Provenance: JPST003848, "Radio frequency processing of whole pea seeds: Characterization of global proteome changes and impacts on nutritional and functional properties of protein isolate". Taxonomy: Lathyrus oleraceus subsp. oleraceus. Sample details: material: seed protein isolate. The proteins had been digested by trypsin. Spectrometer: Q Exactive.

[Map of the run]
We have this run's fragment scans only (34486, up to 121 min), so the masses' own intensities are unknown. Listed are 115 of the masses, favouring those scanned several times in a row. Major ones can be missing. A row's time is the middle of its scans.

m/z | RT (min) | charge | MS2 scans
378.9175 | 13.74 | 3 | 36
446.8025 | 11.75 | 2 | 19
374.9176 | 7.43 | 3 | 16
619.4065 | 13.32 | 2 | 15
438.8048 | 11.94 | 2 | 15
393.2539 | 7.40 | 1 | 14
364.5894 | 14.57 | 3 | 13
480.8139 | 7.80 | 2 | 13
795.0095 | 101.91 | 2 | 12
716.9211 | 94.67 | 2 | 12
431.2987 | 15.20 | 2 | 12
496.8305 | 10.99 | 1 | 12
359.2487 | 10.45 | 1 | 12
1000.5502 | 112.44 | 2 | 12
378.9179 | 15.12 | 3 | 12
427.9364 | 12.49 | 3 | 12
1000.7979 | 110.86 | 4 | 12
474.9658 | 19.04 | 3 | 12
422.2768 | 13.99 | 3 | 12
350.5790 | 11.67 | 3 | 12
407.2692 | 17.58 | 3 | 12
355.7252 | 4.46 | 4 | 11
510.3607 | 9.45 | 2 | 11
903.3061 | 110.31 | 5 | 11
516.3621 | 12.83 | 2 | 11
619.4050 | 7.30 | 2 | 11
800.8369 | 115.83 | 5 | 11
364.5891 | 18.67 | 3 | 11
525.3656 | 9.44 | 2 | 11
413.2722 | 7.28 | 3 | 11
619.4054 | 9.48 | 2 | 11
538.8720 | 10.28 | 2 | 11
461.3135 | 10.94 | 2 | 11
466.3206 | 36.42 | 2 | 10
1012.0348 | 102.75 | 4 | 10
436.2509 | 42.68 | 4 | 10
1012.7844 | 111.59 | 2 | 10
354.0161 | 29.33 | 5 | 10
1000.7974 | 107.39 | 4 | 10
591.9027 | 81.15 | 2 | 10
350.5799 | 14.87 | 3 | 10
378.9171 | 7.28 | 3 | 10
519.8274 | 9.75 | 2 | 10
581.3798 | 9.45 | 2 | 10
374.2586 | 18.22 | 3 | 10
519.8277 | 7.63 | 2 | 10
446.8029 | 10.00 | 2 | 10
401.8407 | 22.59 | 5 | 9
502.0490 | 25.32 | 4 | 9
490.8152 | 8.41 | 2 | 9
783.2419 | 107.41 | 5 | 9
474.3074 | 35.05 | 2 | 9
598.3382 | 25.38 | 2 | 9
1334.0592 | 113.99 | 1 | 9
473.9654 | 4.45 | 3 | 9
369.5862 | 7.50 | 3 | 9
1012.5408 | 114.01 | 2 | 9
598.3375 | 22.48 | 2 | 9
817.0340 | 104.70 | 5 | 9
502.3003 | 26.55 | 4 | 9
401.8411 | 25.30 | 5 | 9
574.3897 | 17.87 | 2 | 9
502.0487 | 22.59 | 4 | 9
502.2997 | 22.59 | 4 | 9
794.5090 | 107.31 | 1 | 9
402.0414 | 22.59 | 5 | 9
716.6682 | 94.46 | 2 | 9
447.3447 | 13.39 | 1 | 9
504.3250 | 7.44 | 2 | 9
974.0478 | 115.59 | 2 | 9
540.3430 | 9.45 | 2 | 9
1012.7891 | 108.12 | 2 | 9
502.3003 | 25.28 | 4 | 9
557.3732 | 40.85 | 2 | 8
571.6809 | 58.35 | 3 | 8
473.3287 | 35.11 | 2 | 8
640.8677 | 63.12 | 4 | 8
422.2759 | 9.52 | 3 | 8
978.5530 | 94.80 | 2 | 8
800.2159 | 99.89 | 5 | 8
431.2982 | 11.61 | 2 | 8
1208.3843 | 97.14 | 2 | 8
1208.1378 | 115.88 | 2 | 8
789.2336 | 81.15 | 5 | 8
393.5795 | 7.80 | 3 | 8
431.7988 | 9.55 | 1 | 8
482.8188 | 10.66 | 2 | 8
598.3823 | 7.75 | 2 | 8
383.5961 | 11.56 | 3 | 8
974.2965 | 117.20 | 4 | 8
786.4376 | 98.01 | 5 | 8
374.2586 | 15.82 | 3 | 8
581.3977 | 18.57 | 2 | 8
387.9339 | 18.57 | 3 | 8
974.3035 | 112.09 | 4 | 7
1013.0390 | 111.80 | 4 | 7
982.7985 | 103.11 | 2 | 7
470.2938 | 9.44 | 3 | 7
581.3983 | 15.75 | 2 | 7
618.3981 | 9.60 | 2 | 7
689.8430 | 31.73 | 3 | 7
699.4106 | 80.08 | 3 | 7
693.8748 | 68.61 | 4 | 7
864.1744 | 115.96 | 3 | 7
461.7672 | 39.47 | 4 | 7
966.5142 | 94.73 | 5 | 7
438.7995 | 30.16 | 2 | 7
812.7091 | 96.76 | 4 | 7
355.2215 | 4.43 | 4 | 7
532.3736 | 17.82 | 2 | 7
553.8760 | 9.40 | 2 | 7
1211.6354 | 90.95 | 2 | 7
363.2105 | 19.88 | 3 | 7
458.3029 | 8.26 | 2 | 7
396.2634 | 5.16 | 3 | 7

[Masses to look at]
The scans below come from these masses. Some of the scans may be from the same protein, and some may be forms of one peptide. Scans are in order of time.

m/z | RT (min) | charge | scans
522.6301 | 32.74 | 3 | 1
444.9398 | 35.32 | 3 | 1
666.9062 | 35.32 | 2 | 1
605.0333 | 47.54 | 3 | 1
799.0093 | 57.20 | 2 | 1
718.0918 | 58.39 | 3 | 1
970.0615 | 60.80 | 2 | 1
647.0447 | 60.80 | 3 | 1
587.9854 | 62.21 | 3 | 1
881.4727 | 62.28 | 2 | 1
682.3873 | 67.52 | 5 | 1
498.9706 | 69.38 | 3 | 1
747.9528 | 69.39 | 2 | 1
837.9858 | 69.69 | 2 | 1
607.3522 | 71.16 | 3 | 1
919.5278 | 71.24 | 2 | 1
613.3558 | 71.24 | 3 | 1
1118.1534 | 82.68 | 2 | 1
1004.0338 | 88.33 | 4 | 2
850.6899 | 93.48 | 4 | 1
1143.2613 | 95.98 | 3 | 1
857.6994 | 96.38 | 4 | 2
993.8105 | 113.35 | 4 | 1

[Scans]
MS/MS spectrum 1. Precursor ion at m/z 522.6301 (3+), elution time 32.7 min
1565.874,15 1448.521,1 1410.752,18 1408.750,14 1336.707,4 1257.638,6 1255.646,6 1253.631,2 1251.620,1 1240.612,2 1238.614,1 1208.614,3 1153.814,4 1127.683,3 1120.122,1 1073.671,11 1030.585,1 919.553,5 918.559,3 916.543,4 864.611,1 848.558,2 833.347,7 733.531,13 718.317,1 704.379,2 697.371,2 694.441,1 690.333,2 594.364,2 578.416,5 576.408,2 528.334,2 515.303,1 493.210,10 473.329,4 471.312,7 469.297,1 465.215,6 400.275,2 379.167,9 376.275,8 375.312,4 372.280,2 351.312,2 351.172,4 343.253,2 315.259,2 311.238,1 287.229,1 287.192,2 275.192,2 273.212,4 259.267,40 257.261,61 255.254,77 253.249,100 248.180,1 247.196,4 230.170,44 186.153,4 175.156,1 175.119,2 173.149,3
Peak annotations: y1 +K[+229.1629] 376.275, y2 +K[+229.1629] 733.531, y3 +D 848.558, y5 +PQ 1073.671, y6++ +N 594.364, b1 +[+229.1629]-C[+45.9877] 379.167, b2 +N 493.210, b4 +PQ 718.317, b5 +D 833.347, y5-H2O++ 528.334, a1 351.172, a2 465.215, parent 1565.874, intact tag 230.170
Ranking: {"[+229.1629]-C[+45.9877]NPQDK[+229.1629]K[+229.1629]": 0.90}
Protein: Leucine-rich repeat-containing N-terminal plant-type domain-containing protein (KIW84_032388, A0A9D5AYM3)

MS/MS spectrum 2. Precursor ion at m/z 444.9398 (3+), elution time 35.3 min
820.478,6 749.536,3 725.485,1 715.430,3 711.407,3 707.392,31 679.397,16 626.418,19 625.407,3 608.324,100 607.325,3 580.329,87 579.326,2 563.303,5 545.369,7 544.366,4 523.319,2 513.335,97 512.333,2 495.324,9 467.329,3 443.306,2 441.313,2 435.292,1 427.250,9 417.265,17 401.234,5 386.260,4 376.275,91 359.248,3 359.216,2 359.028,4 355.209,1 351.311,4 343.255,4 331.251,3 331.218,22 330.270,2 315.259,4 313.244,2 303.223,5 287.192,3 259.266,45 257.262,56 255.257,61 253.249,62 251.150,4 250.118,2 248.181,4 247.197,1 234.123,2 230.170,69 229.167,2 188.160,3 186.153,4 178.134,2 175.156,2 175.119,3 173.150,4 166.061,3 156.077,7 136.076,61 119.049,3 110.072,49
Peak annotations: y1 +K[TMT6plex] 376.275, y2 +H 513.335, y3 +L 626.418, y4 +V 725.485, b1 +[TMT6plex]-T 331.218, b3 +NY 608.324, b4 +V 707.392, b5 +L 820.478, y1-NH3 359.248, y2-H2O 495.324, b2-H2O 427.250, a1 303.223, a2 417.265, a3 580.329, a4 679.397, internal LH 251.150, imm H 110.072, imm Y 136.076, intact tag 230.170
Ranking: {"[TMT6plex]-TNYVLHK[TMT6plex]": 0.95}
Protein: ABA-responsive protein ABR17 (Q06931)

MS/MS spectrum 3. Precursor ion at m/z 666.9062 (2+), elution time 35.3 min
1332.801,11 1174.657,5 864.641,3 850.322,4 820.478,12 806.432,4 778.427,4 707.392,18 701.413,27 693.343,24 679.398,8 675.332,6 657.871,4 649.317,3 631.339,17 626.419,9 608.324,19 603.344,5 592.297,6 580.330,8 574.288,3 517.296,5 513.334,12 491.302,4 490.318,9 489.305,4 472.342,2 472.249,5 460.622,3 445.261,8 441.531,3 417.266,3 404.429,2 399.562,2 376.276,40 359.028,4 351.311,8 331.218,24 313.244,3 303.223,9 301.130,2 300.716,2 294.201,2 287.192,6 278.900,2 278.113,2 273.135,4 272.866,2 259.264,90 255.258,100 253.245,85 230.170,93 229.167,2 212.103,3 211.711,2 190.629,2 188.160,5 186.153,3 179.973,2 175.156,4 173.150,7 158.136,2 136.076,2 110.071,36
The same neutral mass as scan 2, at another charge and at about the same time. The peaks in common include that scan's b1, b3, b4, b5, y1, y2 and y3.
Peak annotations: y1 +K[TMT6plex] 376.276, y2 +H 513.334, y3 +L 626.419, b1 +[TMT6plex]-T 331.218, b2 +N 445.261, b3 +Y 608.324, b4 +V 707.392, b5 +L 820.478, a1 303.223, a2 417.266, a3 580.330, a4 679.398, parent 1332.801, imm H 110.071, imm Y 136.076, intact tag 230.170
Ranking: {"[TMT6plex]-TNYVLHK[TMT6plex]": 0.98}
Protein: ABA-responsive protein ABR17 (Q06931)

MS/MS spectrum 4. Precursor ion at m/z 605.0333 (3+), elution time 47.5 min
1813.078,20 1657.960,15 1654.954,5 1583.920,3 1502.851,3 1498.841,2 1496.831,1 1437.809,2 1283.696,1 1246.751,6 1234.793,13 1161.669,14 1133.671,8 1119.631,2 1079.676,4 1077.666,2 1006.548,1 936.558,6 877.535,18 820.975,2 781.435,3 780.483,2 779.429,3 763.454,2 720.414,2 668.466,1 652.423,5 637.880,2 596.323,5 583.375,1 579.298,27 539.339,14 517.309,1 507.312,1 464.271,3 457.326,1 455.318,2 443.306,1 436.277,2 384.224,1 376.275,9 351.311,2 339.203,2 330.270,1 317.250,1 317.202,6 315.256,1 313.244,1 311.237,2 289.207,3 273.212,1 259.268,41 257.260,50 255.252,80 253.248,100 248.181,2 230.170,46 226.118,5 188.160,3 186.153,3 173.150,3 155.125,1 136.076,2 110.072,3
Peak annotations: y1 +K[TMT6plex] 376.275, y2 +Y 539.339, y3 +I 652.423, y4 +Q 780.483, y5 +P 877.535, y6 +K[TMT6plex] 1234.793, b1 +[TMT6plex]-S 317.202, b2 +F 464.271, b3 +D 579.298, b4 +K[TMT6plex] 936.558, b5++ +P 517.309, b6 +Q 1161.669, b7++ +I 637.880, b8 +Y 1437.809, y4-NH3 763.454, a1 289.207, a2 436.277, a6 1133.671, parent 1813.078, internal PQI 339.203, internal K[TMT6plex]PQ 583.375, imm Y 136.076, intact tag 230.170
Ranking: {"[TMT6plex]-SFDK[TMT6plex]PQIYK[TMT6plex]": 0.99}
Protein: Abscisic acid receptor pyl1 (KIW84_023948, A0A9D5BCH6)

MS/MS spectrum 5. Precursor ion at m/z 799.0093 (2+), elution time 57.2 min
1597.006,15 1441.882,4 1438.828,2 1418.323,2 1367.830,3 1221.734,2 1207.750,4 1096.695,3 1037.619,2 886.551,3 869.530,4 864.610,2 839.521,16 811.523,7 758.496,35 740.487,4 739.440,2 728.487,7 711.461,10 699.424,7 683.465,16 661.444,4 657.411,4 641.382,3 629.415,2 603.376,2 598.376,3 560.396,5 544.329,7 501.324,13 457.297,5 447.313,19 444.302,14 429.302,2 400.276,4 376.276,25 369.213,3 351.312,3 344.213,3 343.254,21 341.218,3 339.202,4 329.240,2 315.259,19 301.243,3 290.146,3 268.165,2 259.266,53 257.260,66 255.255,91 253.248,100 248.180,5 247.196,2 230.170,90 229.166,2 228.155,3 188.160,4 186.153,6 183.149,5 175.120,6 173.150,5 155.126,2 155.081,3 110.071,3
Peak annotations: y1 +K[TMT6plex] 376.276, y2 +A 447.313, y3 +I 560.396, y4 +T 661.444, y5 +P 758.496, y6 +Q 886.551, y8 +PI 1096.695, b1 +[TMT6plex]-L 343.254, b2 +T 444.302, b3 +G 501.324, b4 +P 598.376, b5 +I 711.461, b6 +Q 839.521, b8 +PT 1037.619, b10 +IA 1221.734, y2-H2O 429.302, y5-H2O 740.487, y6-NH3 869.530, a1 315.259, a5 683.465, a6 811.523, parent 1597.006, internal GPI 268.165, internal PIQ 339.202, internal TGPI 369.213, intact tag 230.170
Ranking: {"[TMT6plex]-LTGPIQPTIAK[TMT6plex]": 0.99}
Protein: Leucine-rich repeat-containing N-terminal plant-type domain-containing protein (KIW84_032388, A0A9D5AYM3)

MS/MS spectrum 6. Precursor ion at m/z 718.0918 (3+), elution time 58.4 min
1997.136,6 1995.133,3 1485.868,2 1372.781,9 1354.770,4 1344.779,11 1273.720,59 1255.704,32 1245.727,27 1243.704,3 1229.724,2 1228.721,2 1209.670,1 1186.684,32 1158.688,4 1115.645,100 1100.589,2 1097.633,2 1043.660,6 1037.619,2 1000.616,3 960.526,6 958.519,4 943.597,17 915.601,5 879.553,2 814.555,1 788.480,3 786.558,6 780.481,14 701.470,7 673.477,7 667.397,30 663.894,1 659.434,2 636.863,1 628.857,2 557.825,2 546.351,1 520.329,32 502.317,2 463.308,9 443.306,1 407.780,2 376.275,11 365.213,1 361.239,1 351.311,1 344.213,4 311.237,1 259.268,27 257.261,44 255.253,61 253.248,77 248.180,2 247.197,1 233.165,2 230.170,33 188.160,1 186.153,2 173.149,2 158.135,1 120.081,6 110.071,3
Peak annotations: y1 +K[TMT6plex] 376.275, y2 +S 463.308, y3 +G 520.329, y4 +F 667.397, y5 +L 780.481, y6 +V 879.553, y8 +AS 1037.619, y10 +GD 1209.670, b1 +[TMT6plex]-N 344.213, b2 +K[TMT6plex] 701.470, b3 +L 814.555, b3++ 407.780, b4 +E 943.597, b5 +G 1000.616, b6 +D 1115.645, b7 +A 1186.684, b8 +S 1273.720, b9 +V 1372.781, b10 +L 1485.868, y3-H2O 502.317, b6-H2O 1097.633, b8-H2O 1255.704, b9-H2O 1354.770, a2 673.477, a3 786.558, a4 915.601, a7 1158.688, a8 1245.727, a9 1344.779, imm F 120.081, intact tag 230.170
Ranking: {"[TMT6plex]-NK[TMT6plex]LEGDASVLFGSK[TMT6plex]": 0.99}
Protein: Leucine-rich repeat-containing N-terminal plant-type domain-containing protein (KIW84_032388, A0A9D5AYM3)

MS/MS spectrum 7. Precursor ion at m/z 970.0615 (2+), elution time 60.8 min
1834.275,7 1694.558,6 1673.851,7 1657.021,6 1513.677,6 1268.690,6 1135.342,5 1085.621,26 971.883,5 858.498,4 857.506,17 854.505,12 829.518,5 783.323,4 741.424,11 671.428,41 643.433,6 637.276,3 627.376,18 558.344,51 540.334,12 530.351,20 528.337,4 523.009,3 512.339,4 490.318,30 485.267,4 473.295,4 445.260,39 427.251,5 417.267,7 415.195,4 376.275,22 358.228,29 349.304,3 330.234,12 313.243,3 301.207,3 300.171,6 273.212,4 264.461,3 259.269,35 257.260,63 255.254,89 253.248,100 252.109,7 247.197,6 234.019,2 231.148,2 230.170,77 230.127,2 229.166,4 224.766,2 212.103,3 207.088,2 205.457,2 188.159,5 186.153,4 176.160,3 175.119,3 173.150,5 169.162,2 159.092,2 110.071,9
Peak annotations: y1 +K[TMT6plex] 376.275, y2 +N 490.318, y3 +H 627.376, y4 +N 741.424, y5 +L 854.505, y6++ +D 485.267, y8 +WL 1268.690, b1 +[TMT6plex]-Q 358.228, b2 +S 445.260, b3 +L 558.344, b4 +I 671.428, b5 +W 857.506, b7 +LD 1085.621, y2-NH3 473.295, b2-H2O 427.251, b3-H2O 540.334, a1 330.234, a2 417.267, a3 530.351, a4 643.433, internal NH 252.109, internal IW 300.171, internal WLD 415.195, imm H 110.071, imm W 159.092, intact tag 230.170
Ranking: {"[TMT6plex]-QSLIWLDLNHNK[TMT6plex]": 0.99}
Protein: Leucine-rich repeat-containing N-terminal plant-type domain-containing protein (KIW84_032388, A0A9D5AYM3)

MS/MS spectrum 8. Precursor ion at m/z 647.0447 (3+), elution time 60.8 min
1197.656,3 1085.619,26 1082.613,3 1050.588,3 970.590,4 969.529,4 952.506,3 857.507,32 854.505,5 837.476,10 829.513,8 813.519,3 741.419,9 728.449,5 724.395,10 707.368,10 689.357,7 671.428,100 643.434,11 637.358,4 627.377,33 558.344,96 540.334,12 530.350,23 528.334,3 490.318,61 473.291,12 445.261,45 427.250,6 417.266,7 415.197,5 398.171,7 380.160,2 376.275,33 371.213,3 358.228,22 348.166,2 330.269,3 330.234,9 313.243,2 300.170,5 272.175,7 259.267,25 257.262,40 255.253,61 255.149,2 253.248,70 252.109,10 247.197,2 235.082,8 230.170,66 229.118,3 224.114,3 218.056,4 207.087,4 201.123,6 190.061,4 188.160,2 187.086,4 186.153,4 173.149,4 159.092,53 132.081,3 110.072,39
The same neutral mass as scan 7, at another charge and at about the same time. Recurring here: that scan's b4, b5, b7, y1, y2, y3, y4 and y5.
Peak annotations: y1 +K[TMT6plex] 376.275, y2 +N 490.318, y3 +H 627.377, y4 +N 741.419, y4++ 371.213, y5 +L 854.505, y6 +D 969.529, y7 +L 1082.613, b1 +[TMT6plex]-Q 358.228, b2 +S 445.261, b3 +L 558.344, b4 +I 671.428, b5 +W 857.507, b6 +L 970.590, b7 +D 1085.619, y2-NH3 473.291, y4-NH3 724.395, y5-NH3 837.476, y6-NH3 952.506, b2-H2O 427.250, b3-H2O 540.334, a1 330.234, a2 417.266, a3 530.350, a4 643.434, a5 829.513, internal SL 201.123, internal NH-CO 224.114, internal LD 229.118, internal NH 252.109, internal IW-CO 272.175, internal IW 300.170, internal WLD 415.197, imm H 110.072, imm W 159.092, intact tag 230.170
Ranking: {"[TMT6plex]-QSLIWLDLNHNK[TMT6plex]": 0.99}
Protein: Leucine-rich repeat-containing N-terminal plant-type domain-containing protein (KIW84_032388, A0A9D5AYM3)

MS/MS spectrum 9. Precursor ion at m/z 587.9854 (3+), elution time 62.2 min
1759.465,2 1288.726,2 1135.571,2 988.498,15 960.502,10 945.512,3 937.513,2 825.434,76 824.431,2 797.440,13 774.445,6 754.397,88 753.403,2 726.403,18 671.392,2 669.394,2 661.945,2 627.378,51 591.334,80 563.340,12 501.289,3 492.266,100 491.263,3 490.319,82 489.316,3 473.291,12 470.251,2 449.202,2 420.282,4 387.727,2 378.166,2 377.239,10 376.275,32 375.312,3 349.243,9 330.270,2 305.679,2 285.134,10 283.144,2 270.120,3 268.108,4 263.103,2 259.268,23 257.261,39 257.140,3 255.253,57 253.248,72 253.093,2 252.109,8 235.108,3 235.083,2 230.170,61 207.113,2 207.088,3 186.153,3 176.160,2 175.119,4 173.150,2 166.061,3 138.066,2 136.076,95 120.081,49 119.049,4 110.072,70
Peak annotations: y1 +K[TMT6plex] 376.275, y2 +N 490.319, y3 +H 627.378, y4 +F 774.445, y4++ 387.727, y5 +Y 937.513, b1 +[TMT6plex]-F 377.239, b2 +D 492.266, b3 +V 591.334, b4 +Y 754.397, b5 +A 825.434, b6 +Y 988.498, b7 +F 1135.571, y2-NH3 473.291, y3-NH3++ 305.679, a1 349.243, a3 563.340, a4 726.403, a5 797.440, a6 960.502, internal YA-CO 207.113, internal YA 235.108, internal HN 252.109, internal FH-CO 257.140, internal FH 285.134, internal DVY 378.166, internal DVYA 449.202, imm H 110.072, imm F 120.081, imm Y 136.076, intact tag 230.170
Ranking: {"[TMT6plex]-FDVYAYFHNK[TMT6plex]": 0.99}
Protein: Leucine-rich repeat-containing N-terminal plant-type domain-containing protein (KIW84_032388, A0A9D5AYM3)

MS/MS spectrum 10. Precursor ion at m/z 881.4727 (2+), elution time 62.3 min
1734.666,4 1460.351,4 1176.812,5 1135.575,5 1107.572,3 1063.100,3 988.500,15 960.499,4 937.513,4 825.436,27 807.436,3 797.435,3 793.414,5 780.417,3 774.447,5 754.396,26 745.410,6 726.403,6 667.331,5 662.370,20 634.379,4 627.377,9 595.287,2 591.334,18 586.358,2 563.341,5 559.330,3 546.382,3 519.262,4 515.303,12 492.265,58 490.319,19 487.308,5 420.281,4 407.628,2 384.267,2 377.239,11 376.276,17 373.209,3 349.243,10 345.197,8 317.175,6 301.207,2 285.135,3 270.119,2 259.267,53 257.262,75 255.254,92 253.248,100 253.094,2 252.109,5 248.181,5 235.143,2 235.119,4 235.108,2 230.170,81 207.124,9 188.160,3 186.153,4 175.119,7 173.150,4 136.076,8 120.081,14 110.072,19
The same neutral mass as scan 9, in a different charge state and at about the same time. The peaks in common include that scan's b5, b6, b7, y1, y2, y3, y4 and y5.
Peak annotations: y1 +K[TMT6plex] 376.276, y2 +N 490.319, y3 +H 627.377, y4 +F 774.447, y5 +Y 937.513, b1 +[TMT6plex]-F 377.239, b2 +D 492.265, b3 +V 591.334, b4 +Y 754.396, b5 +A 825.436, b6 +Y 988.500, b7 +F 1135.575, a1 349.243, a3 563.341, a4 726.403, a5 797.435, a6 960.499, a7 1107.572, imm H 110.072, imm F 120.081, imm Y 136.076, intact tag 230.170
Ranking: {"[TMT6plex]-FDVYAYFHNK[TMT6plex]": 0.99}
Protein: Leucine-rich repeat-containing N-terminal plant-type domain-containing protein (KIW84_032388, A0A9D5AYM3)

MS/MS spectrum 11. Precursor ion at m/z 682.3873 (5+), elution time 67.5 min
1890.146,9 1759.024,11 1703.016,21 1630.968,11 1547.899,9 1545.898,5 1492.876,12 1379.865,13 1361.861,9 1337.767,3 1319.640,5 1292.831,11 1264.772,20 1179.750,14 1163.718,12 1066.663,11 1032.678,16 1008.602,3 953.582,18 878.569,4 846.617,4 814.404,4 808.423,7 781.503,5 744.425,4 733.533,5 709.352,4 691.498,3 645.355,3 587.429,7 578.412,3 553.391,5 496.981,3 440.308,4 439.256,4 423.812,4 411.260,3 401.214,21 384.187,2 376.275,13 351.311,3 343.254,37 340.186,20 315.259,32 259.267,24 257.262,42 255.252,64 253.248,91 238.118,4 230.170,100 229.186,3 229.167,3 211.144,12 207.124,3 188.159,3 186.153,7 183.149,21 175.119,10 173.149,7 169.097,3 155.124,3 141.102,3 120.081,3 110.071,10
Peak annotations: y1 +R 175.119, y3 +PE 401.214, y7 814.404, b1 +[TMT6plex]-K[TMT6plex] 587.429, b5 953.582, b6 +I 1066.663, b7 +I 1179.750, b8 +L 1292.831, b9 +S 1379.865, b11 +HN 1630.968, b12 +Q 1759.024, y3-NH3 384.187, b9-H2O 1361.861, imm H 110.071, intact tag 230.170
Ranking: {"[TMT6plex]-K[TMT6plex]PGPDIILSHNQLSGPIPASLGQIDPER": 0.90}
Protein: Leucine-rich repeat-containing N-terminal plant-type domain-containing protein (KIW84_032388, A0A9D5AYM3)
Likely interfering peptide: [TMT6plex]-LPIEVTMGELK[TMT6plex]K[TMT6plex] (3+, m/z 682.43): y1 376.275, b2 440.308, b3 553.391, y2 733.533, b5 781.503, y3 846.617, y5 1032.678, y6 1163.718, y7 1264.772, y9 1492.876, y11 1703.016

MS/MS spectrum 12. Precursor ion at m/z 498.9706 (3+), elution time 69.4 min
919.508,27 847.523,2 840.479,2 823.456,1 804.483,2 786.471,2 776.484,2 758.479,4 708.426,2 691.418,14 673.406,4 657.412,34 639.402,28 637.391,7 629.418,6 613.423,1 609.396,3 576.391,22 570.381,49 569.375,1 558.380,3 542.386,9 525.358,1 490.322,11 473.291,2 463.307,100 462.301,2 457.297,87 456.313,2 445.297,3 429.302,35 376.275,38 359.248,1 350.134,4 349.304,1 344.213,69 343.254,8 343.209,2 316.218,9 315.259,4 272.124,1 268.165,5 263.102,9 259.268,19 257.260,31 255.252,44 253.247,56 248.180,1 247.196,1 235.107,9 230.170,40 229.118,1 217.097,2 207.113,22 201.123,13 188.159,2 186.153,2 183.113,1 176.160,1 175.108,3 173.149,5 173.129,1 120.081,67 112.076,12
Peak annotations: y1 +K[TMT6plex] 376.275, y2 +S 463.307, y3 +L 576.391, y4 +D 691.418, b1 +[TMT6plex]-N 344.213, b2 +L 457.297, b3 +L 570.381, b4 +S 657.412, b5 +F 804.483, b6 +D 919.508, y1-NH3 359.248, y2-H2O 445.297, y3-H2O 558.380, y4-H2O 673.406, b4-H2O 639.402, b5-H2O 786.471, a1 316.218, a2 429.302, a3 542.386, a4 629.418, a5 776.484, internal LS-CO 173.129, internal LS-H2O 183.113, internal LS 201.123, internal SF-CO 207.113, internal SF-H2O 217.097, internal DL 229.118, internal SF 235.107, internal FD 263.102, internal SFD 350.134, imm F 120.081, intact tag 230.170
Ranking: {"[TMT6plex]-NLLSFDLSK[TMT6plex]": 0.99}
Protein: Leucine-rich repeat-containing N-terminal plant-type domain-containing protein (KIW84_032388, A0A9D5AYM3)

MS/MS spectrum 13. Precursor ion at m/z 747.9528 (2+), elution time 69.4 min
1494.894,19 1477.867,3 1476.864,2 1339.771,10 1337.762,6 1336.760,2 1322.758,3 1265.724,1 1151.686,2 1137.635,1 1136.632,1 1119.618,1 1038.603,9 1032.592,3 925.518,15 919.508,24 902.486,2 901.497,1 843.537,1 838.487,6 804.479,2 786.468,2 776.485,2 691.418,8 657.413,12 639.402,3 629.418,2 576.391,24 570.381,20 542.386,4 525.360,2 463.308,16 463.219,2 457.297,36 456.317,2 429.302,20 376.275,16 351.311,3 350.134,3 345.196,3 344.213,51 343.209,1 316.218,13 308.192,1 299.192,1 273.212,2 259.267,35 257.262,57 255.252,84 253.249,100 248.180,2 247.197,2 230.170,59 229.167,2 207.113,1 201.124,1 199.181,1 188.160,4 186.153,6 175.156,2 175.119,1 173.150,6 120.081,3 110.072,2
Same neutral mass as scan 12, at another charge and at about the same time. The peaks in common include that scan's b3, b4, b5, b6, y1, y2, y3 and y4.
Peak annotations: y1 +K[TMT6plex] 376.275, y2 +S 463.308, y3 +L 576.391, y4 +D 691.418, y5 +F 838.487, y6 +S 925.518, y7 +L 1038.603, y8 +L 1151.686, b1 +[TMT6plex]-N 344.213, b2 +L 457.297, b3 +L 570.381, b4 +S 657.413, b5 +F 804.479, b6 +D 919.508, b7 +L 1032.592, b8 +S 1119.618, b4-H2O 639.402, b5-H2O 786.468, b6-H2O 901.497, b6-NH3 902.486, a1 316.218, a2 429.302, a3 542.386, a4 629.418, a5 776.485, parent 1494.894, internal LS 201.124, internal SFD 350.134, internal LSFD 463.219, imm F 120.081, intact tag 230.170
Ranking: {"[TMT6plex]-NLLSFDLSK[TMT6plex]": 0.99}
Protein: Leucine-rich repeat-containing N-terminal plant-type domain-containing protein (KIW84_032388, A0A9D5AYM3)

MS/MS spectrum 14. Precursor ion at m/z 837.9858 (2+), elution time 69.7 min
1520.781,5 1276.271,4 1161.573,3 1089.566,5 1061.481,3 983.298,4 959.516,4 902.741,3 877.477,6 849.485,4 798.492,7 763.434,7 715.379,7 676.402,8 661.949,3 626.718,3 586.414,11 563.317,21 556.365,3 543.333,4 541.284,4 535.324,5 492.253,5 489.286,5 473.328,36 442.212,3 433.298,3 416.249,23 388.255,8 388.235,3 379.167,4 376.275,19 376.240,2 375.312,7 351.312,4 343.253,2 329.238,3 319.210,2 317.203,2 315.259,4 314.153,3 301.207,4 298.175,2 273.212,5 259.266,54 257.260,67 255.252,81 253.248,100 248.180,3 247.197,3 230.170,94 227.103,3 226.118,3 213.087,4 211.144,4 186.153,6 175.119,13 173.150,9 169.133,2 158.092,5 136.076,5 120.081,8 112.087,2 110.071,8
Peak annotations: y1 +K[TMT6plex] 376.275, y2 +P 473.328, y3 +L 586.414, y5 +PD 798.492, b1 +[TMT6plex]-W 416.249, b2 +F 563.317, b3 +I 676.402, b4 +S 763.434, b5 +N 877.477, b7 +PD 1089.566, a1 388.255, a2 535.324, a5 849.485, imm F 120.081, intact tag 230.170
Ranking: {"[TMT6plex]-WFISNPDLPK[TMT6plex]": 0.99}
Protein: 12-oxophytodienoate reductase 11 (PsOPR4, Q76FR8)

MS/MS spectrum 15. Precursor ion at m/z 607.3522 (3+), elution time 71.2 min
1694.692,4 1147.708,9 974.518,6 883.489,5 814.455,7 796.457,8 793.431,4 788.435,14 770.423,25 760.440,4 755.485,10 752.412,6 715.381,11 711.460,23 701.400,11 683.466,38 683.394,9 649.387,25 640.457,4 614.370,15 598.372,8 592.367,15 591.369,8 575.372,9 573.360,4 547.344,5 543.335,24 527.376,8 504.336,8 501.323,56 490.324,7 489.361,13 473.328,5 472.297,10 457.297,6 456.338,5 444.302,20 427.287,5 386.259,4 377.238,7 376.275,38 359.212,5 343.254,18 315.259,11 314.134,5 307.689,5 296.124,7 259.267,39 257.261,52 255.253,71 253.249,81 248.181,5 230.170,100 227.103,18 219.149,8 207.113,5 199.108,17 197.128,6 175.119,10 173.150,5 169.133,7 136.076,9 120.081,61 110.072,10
Peak annotations: y1 +K[TMT6plex] 376.275, y3 +S[Dehydrated]F 592.367, y4 +G 649.387, y5 +F 796.457, y6 +S 883.489, b1 +[TMT6plex]-L 343.254, b2 +T 444.302, b3 +G 501.323, b4 +P 598.372, b5 +I 711.460, a1 315.259, a3 473.328, a5 683.466, internal PES-H2O 296.124, internal PES 314.134, imm F 120.081, intact tag 230.170
Ranking: {"[TMT6plex]-LTGPIPESFGS[Dehydrated]FK[TMT6plex]": 0.85}
Protein: Leucine-rich repeat-containing N-terminal plant-type domain-containing protein (KIW84_032388, A0A9D5AYM3)

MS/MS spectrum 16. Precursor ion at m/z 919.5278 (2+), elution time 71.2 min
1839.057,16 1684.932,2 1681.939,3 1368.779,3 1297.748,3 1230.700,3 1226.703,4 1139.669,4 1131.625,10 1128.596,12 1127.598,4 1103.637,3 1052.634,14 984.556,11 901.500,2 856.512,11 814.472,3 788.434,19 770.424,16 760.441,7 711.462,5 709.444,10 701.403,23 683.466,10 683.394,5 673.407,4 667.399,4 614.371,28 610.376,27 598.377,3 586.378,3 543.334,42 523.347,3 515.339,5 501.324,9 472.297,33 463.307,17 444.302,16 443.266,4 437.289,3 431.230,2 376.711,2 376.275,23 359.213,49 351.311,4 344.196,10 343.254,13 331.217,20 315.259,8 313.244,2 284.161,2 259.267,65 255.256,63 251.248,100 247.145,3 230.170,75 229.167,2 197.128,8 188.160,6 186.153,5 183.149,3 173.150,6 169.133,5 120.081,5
Against scan 15, this peptide measures about 18.01 Da heavier. The peaks in common include scan 15's b1, b2, b3, b4, b5 and y1. Moved by the same mass: that scan's y3 to 610.376, y4 to 667.399, y5 to 814.472, y6 to 901.500.
Peak annotations: y1 +K[TMT6plex] 376.275, y2 +F 523.347, y3 +S 610.376, y4 +G 667.399, y5 +F 814.472, y6 +S 901.500, y8 +PE 1127.598, b1 +[TMT6plex]-L 343.254, b2 +T 444.302, b3 +G 501.324, b4 +P 598.377, b5 +I 711.462, a1 315.259, a5 683.466, imm F 120.081, intact tag 230.170
Ranking: {"[TMT6plex]-LTGPIPESFGSFK[TMT6plex]": 0.90}
Protein: Leucine-rich repeat-containing N-terminal plant-type domain-containing protein (KIW84_032388, A0A9D5AYM3)

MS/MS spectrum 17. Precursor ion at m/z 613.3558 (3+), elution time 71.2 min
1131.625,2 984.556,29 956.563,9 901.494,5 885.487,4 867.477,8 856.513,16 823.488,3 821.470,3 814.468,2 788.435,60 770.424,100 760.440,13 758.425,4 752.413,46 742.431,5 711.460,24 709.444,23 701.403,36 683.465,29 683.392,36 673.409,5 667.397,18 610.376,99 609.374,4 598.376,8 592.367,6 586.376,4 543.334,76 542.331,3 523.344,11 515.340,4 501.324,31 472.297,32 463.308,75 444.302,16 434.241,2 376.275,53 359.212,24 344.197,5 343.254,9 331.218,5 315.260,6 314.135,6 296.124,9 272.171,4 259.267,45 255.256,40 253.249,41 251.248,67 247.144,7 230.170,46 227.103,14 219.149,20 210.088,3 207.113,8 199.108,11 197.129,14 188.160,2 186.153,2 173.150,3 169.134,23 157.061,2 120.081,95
The same neutral mass as scan 16, in a different charge state and at about the same time. Shared peaks include scan 16's b4, b5, y1, y2, y3, y4, y5 and y6.
Peak annotations: y1 +K[TMT6plex] 376.275, y2 +F 523.344, y3 +S 610.376, y4 +G 667.397, y5 +F 814.468, y6 +S 901.494, b1 +[TMT6plex]-L 343.254, b2 +T 444.302, b3 +G 501.324, b4 +P 598.376, b5 +I 711.460, y3-H2O 592.367, a1 315.260, a5 683.465, internal PES-H2O 296.124, internal PES 314.135, imm F 120.081, intact tag 230.170
Ranking: {"[TMT6plex]-LTGPIPESFGSFK[TMT6plex]": 0.99}
Protein: Leucine-rich repeat-containing N-terminal plant-type domain-containing protein (KIW84_032388, A0A9D5AYM3)
Likely interfering peptide: [TMT6plex]-ELAASSPVFVFSK[TMT6plex] (3+, m/z 614.03): y2 463.308, b2 472.297, b3 543.334, b5 701.403, y4 709.444, b6 788.435, y5 856.513, b7 885.487, b8 984.556, b9 1131.625

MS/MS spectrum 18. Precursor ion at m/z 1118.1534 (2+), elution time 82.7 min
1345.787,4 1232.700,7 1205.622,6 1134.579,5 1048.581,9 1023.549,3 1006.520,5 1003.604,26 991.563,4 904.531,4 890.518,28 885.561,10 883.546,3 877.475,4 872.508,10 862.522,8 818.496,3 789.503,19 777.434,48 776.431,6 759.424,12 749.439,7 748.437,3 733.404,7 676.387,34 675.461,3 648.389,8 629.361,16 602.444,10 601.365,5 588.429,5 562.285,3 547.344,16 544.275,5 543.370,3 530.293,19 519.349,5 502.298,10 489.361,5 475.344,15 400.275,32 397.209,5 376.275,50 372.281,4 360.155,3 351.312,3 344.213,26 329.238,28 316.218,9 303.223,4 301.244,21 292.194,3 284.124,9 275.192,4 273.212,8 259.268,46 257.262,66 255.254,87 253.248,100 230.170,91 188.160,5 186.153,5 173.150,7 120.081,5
Peak annotations: y1 +K[TMT6plex] 376.275, y2 +V 475.344, y3 +I 588.429, y4 +S 675.461, y6 +GG 789.503, y7 +D 904.531, y8 +S 991.563, y9 +G 1048.581, y11 +LA 1232.700, y12 +I 1345.787, b1 +[TMT6plex]-V 329.238, b2 +A 400.275, b3 +F 547.344, b4 +E 676.387, b5 +T 777.434, b6 +I 890.518, b7 +I 1003.604, b5-H2O 759.424, b6-H2O 872.508, a1 301.244, a2 372.281, a3 519.349, a4 648.389, a5 749.439, a6 862.522, imm F 120.081, intact tag 230.170
Ranking: {"[TMT6plex]-VAFETIILAGSDGGSIVK[TMT6plex]": 0.99}
Protein: ABA-responsive protein ABR17 (Q06931)

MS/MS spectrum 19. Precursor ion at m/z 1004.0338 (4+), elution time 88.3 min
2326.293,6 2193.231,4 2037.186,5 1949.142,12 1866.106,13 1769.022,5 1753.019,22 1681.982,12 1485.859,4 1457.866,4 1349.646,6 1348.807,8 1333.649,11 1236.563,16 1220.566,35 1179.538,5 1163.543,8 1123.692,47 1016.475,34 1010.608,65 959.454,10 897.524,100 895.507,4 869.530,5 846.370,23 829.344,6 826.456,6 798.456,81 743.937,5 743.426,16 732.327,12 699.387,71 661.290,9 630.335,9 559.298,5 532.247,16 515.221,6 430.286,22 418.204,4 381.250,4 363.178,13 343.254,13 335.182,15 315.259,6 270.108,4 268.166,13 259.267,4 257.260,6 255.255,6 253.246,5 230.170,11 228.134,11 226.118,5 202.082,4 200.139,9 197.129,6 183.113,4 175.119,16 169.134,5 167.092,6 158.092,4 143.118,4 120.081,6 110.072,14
Peak annotations: y1 +R 175.119, y3 +NE 418.204, y4 +N 532.247, y5 +E 661.290, y6 +A 732.327, y7 +N 846.370, y8 +I 959.454, y9 +G 1016.475, b1 +[TMT6plex]-L 343.254, b2 +S 430.286, b5 +PGD 699.387, b6 +V 798.456, y1-NH3 158.092, y4-NH3 515.221, y7-NH3 829.344, a1 315.259, internal PAG 226.118, internal GLG 228.134, internal PVA 268.166, internal PGD 270.108, internal PAGH 363.178, internal VIPA 381.250, internal PAGHPV 559.298, imm H 110.072, imm F 120.081, intact tag 230.170
Ranking: {"[TMT6plex]-LSPGDVFVIPAGHPVAINASSDLNLIGLGINAENNER": 0.80, "[TMT6plex]-LSPGDVVFIPAGHPVAINASSDLNLIGLGINAENNER": 0.05}
The peaks leave doubt about the order of one residue pair.
Protein: Provicilin (P02854), if the peptide is right

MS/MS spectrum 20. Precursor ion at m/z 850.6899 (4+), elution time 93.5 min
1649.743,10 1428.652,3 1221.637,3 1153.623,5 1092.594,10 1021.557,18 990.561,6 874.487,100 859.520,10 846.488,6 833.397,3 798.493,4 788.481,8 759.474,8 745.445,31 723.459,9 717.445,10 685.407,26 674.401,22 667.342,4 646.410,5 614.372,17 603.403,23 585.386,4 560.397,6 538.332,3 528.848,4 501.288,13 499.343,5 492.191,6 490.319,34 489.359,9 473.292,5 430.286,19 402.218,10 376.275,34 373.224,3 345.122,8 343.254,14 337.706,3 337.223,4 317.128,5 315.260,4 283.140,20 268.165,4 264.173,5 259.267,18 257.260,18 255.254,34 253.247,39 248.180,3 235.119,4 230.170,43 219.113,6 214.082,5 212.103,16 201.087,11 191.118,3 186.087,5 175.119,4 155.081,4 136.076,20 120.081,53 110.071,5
Peak annotations: y1 +K[TMT6plex] 376.275, y2 +N 490.319, y3 +L 603.403, y5 +NA 788.481, y6 +A 859.520, y7 +M 990.561, y8 +Y 1153.623, b1 +[TMT6plex]-L 343.254, b2 +S 430.286, b4 +PF 674.401, b5 +A 745.445, b6 +E 874.487, b7 +F 1021.557, b8 +A 1092.594, b9 +E 1221.637, y2-NH3 473.292, a1 315.260, a3 499.343, a4 646.410, a5 717.445, a6 846.488, internal NA 186.087, internal FA-CO 191.118, internal AE 201.087, internal NP 212.103, internal FA 219.113, internal PNA 283.140, internal MAN 317.128, imm F 120.081, imm Y 136.076, intact tag 230.170
Ranking: {"[TMT6plex]-LSPFAEFAESGDSNPNALGLYMANALNK[TMT6plex]": 0.98}
Protein: 12-oxophytodienoate reductase 11 (PsOPR4, Q76FR8)

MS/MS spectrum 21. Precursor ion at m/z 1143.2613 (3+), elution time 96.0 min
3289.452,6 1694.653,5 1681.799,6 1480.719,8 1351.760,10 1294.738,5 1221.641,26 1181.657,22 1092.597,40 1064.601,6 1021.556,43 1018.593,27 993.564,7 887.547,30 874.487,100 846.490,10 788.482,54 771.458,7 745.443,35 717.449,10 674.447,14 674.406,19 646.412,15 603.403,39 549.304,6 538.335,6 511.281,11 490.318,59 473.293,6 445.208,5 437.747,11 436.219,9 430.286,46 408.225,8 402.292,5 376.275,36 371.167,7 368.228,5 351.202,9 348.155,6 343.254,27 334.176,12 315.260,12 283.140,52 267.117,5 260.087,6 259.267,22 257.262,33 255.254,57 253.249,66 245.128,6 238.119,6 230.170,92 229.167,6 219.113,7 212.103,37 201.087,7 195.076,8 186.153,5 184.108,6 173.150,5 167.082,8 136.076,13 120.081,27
Peak annotations: y1 +K[TMT6plex] 376.275, y2 +N 490.318, y3 +L 603.403, y5 +NA 788.482, y6 +V 887.547, y7 +M 1018.593, y8 +Y 1181.657, y9 +L 1294.738, y10 +G 1351.760, b1 +[TMT6plex]-L 343.254, b2 +S 430.286, b4 +PF 674.406, b5 +A 745.443, b6 +E 874.487, b7 +F 1021.556, b8 +A 1092.597, b9 +E 1221.641, b12 +SGD 1480.719, b14 +SN 1681.799, y2-NH3 473.293, y5-NH3 771.458, a1 315.260, a2 402.292, a4 646.412, a5 717.449, a6 846.490, a7 993.564, a8 1064.601, internal NP-CO 184.108, internal AE 201.087, internal NP 212.103, internal FA 219.113, internal PF 245.128, internal SGD 260.087, internal PNA 283.140, internal GLY 334.176, internal FAE 348.155, internal PFAE 445.208, imm F 120.081, imm Y 136.076, intact tag 230.170
Ranking: {"[TMT6plex]-LSPFAEFAESGDSNPNALGLYMVNALNK[TMT6plex]": 0.99}
Protein: a variant or close relative of 12-oxophytodienoate reductase 11 (PsOPR4, Q76FR8)

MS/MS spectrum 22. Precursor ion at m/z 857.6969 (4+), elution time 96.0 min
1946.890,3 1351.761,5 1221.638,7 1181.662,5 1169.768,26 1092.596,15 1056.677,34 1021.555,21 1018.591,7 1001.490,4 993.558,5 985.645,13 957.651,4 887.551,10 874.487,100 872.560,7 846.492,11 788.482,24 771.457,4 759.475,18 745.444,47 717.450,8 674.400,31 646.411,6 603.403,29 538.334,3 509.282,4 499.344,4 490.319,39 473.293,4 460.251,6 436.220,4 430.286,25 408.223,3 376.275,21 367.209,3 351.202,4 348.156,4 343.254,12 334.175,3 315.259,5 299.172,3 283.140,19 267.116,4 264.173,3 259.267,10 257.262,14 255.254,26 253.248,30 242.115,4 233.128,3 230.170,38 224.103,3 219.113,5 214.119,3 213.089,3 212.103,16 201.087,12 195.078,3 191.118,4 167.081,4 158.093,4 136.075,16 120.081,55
The same neutral mass as scan 21, at another charge and at about the same time. The peaks in common include that scan's y1, y2, y3, y5, y6, y7, y8 and y10.
Peak annotations: y1 +K[TMT6plex] 376.275, y2 +N 490.319, y3 +L 603.403, y5 +NA 788.482, y6 +V 887.551, y7 +M 1018.591, y8 +Y 1181.662, y10 +GL 1351.761, b1 +[TMT6plex]-L 343.254, b2 +S 430.286, b5 +PFA 745.444, b6 +E 874.487, b7 +F 1021.555, b8 +A 1092.596, b9 +E 1221.638, y2-NH3 473.293, y5-NH3 771.457, b17-NH3 1946.890, a1 315.259, a3 499.344, a5 717.450, a6 846.492, a7 993.558, internal FA-CO 191.118, internal AE 201.087, internal NP 212.103, internal VN 214.119, internal FA 219.113, internal PNA 283.140, internal NAL 299.172, internal GLY 334.175, internal FAE 348.156, imm F 120.081, imm Y 136.075, intact tag 230.170
Ranking: {"[TMT6plex]-LSPFAEFAESGDSNPNALGLYMVNALNK[TMT6plex]": 0.99}
Protein: a variant or close relative of 12-oxophytodienoate reductase 11 (PsOPR4, Q76FR8)

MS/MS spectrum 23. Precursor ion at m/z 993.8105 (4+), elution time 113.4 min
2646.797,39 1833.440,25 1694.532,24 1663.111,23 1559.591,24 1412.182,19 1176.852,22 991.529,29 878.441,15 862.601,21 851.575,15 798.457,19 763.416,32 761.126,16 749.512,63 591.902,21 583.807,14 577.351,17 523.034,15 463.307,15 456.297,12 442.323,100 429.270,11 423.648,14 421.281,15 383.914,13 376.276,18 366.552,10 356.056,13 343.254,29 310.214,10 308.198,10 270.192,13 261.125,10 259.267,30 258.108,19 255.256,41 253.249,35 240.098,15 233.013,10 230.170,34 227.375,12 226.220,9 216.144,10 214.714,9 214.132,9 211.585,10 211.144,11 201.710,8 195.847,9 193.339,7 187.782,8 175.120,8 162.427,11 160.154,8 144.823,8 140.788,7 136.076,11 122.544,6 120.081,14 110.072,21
Peak annotations: y1 +K[TMT6plex] 376.276, y2 +S 463.307, y3 +N 577.351, y5 +AN[Deamidated] 763.416, y6 +D 878.441, y7 +L 991.529, b1 +[TMT6plex]-L 343.254, b2 +V 442.323, b5 +PPL 749.512, b6 +I 862.601, internal AAD 258.108, internal PPL 308.198, internal PPLI 421.281, imm H 110.072, intact tag 230.170
Ranking: {"[TMT6plex]-LVPPLIITEQEIEQAADILSQTLHVLDAN[Deamidated]NSK[TMT6plex]": 0.85}
Protein: acetylornithine transaminase (KIW84_034826, A0A9D5B529)

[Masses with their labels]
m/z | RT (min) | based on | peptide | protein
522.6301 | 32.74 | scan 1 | [+229.1629]-C[+45.9877]NPQDK[+229.1629]K[+229.1629] | Leucine-rich repeat-containing N-terminal plant-type domain-containing protein (A0A9D5AYM3)
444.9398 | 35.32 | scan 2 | [TMT6plex]-TNYVLHK[TMT6plex] | ABA-responsive protein ABR17 (Q06931)
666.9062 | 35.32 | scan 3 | [TMT6plex]-TNYVLHK[TMT6plex] | ABA-responsive protein ABR17 (Q06931)
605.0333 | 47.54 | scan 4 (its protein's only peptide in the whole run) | [TMT6plex]-SFDK[TMT6plex]PQIYK[TMT6plex] | Abscisic acid receptor pyl1 (A0A9D5BCH6) (rests on one peptide)
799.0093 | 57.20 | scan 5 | [TMT6plex]-LTGPIQPTIAK[TMT6plex] | Leucine-rich repeat-containing N-terminal plant-type domain-containing protein (A0A9D5AYM3)
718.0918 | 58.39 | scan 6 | [TMT6plex]-NK[TMT6plex]LEGDASVLFGSK[TMT6plex] | Leucine-rich repeat-containing N-terminal plant-type domain-containing protein (A0A9D5AYM3)
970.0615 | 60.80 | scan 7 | [TMT6plex]-QSLIWLDLNHNK[TMT6plex] | Leucine-rich repeat-containing N-terminal plant-type domain-containing protein (A0A9D5AYM3)
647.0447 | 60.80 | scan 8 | [TMT6plex]-QSLIWLDLNHNK[TMT6plex] | Leucine-rich repeat-containing N-terminal plant-type domain-containing protein (A0A9D5AYM3)
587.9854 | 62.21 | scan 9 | [TMT6plex]-FDVYAYFHNK[TMT6plex] | Leucine-rich repeat-containing N-terminal plant-type domain-containing protein (A0A9D5AYM3)
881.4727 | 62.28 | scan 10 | [TMT6plex]-FDVYAYFHNK[TMT6plex] | Leucine-rich repeat-containing N-terminal plant-type domain-containing protein (A0A9D5AYM3)
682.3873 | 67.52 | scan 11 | [TMT6plex]-K[TMT6plex]PGPDIILSHNQLSGPIPASLGQIDPER | Leucine-rich repeat-containing N-terminal plant-type domain-containing protein (A0A9D5AYM3)
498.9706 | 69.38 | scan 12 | [TMT6plex]-NLLSFDLSK[TMT6plex] | Leucine-rich repeat-containing N-terminal plant-type domain-containing protein (A0A9D5AYM3)
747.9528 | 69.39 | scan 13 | [TMT6plex]-NLLSFDLSK[TMT6plex] | Leucine-rich repeat-containing N-terminal plant-type domain-containing protein (A0A9D5AYM3)
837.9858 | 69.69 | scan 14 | [TMT6plex]-WFISNPDLPK[TMT6plex] | PsOPR4
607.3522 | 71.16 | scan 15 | [TMT6plex]-LTGPIPESFGS[Dehydrated]FK[TMT6plex] | Leucine-rich repeat-containing N-terminal plant-type domain-containing protein (A0A9D5AYM3)
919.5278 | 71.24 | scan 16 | [TMT6plex]-LTGPIPESFGSFK[TMT6plex] | Leucine-rich repeat-containing N-terminal plant-type domain-containing protein (A0A9D5AYM3)
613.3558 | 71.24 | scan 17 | [TMT6plex]-LTGPIPESFGSFK[TMT6plex] | Leucine-rich repeat-containing N-terminal plant-type domain-containing protein (A0A9D5AYM3)
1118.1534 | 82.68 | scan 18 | [TMT6plex]-VAFETIILAGSDGGSIVK[TMT6plex] | ABA-responsive protein ABR17 (Q06931)
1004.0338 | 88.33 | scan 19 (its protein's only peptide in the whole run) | [TMT6plex]-LSPGDVFVIPAGHPVAINASSDLNLIGLGINAENNER (uncertain) | Provicilin (P02854), if the peptide is right (rests on one peptide)
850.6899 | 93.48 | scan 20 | [TMT6plex]-LSPFAEFAESGDSNPNALGLYMANALNK[TMT6plex] | PsOPR4
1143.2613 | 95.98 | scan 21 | [TMT6plex]-LSPFAEFAESGDSNPNALGLYMVNALNK[TMT6plex] | a variant or close relative of PsOPR4
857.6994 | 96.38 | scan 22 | [TMT6plex]-LSPFAEFAESGDSNPNALGLYMVNALNK[TMT6plex] | a variant or close relative of PsOPR4
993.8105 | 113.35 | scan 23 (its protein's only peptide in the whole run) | [TMT6plex]-LVPPLIITEQEIEQAADILSQTLHVLDAN[Deamidated]NSK[TMT6plex] | acetylornithine transaminase (A0A9D5B529) (rests on one peptide)

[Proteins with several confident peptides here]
- Scans 1, 5, 6, 7, 8, 9, 10, 11, 12, 13, 15, 16 and 17: 8 peptides of Leucine-rich repeat-containing N-terminal plant-type domain-containing protein (KIW84_032388, A0A9D5AYM3). These scans cover residues 49-55, 133-143, 205-245, 251-264, 275-283, 289-300 and 339-348 of its 360 residues.
- Scans 2, 3 and 18: 2 peptides of ABA-responsive protein ABR17 (Q06931). These scans cover residues 64-70 and 98-115 of its 157 residues.
- Scans 14, 20, 21 and 22: 3 peptides of 12-oxophytodienoate reductase 11 (PsOPR4, Q76FR8) or of its close relatives.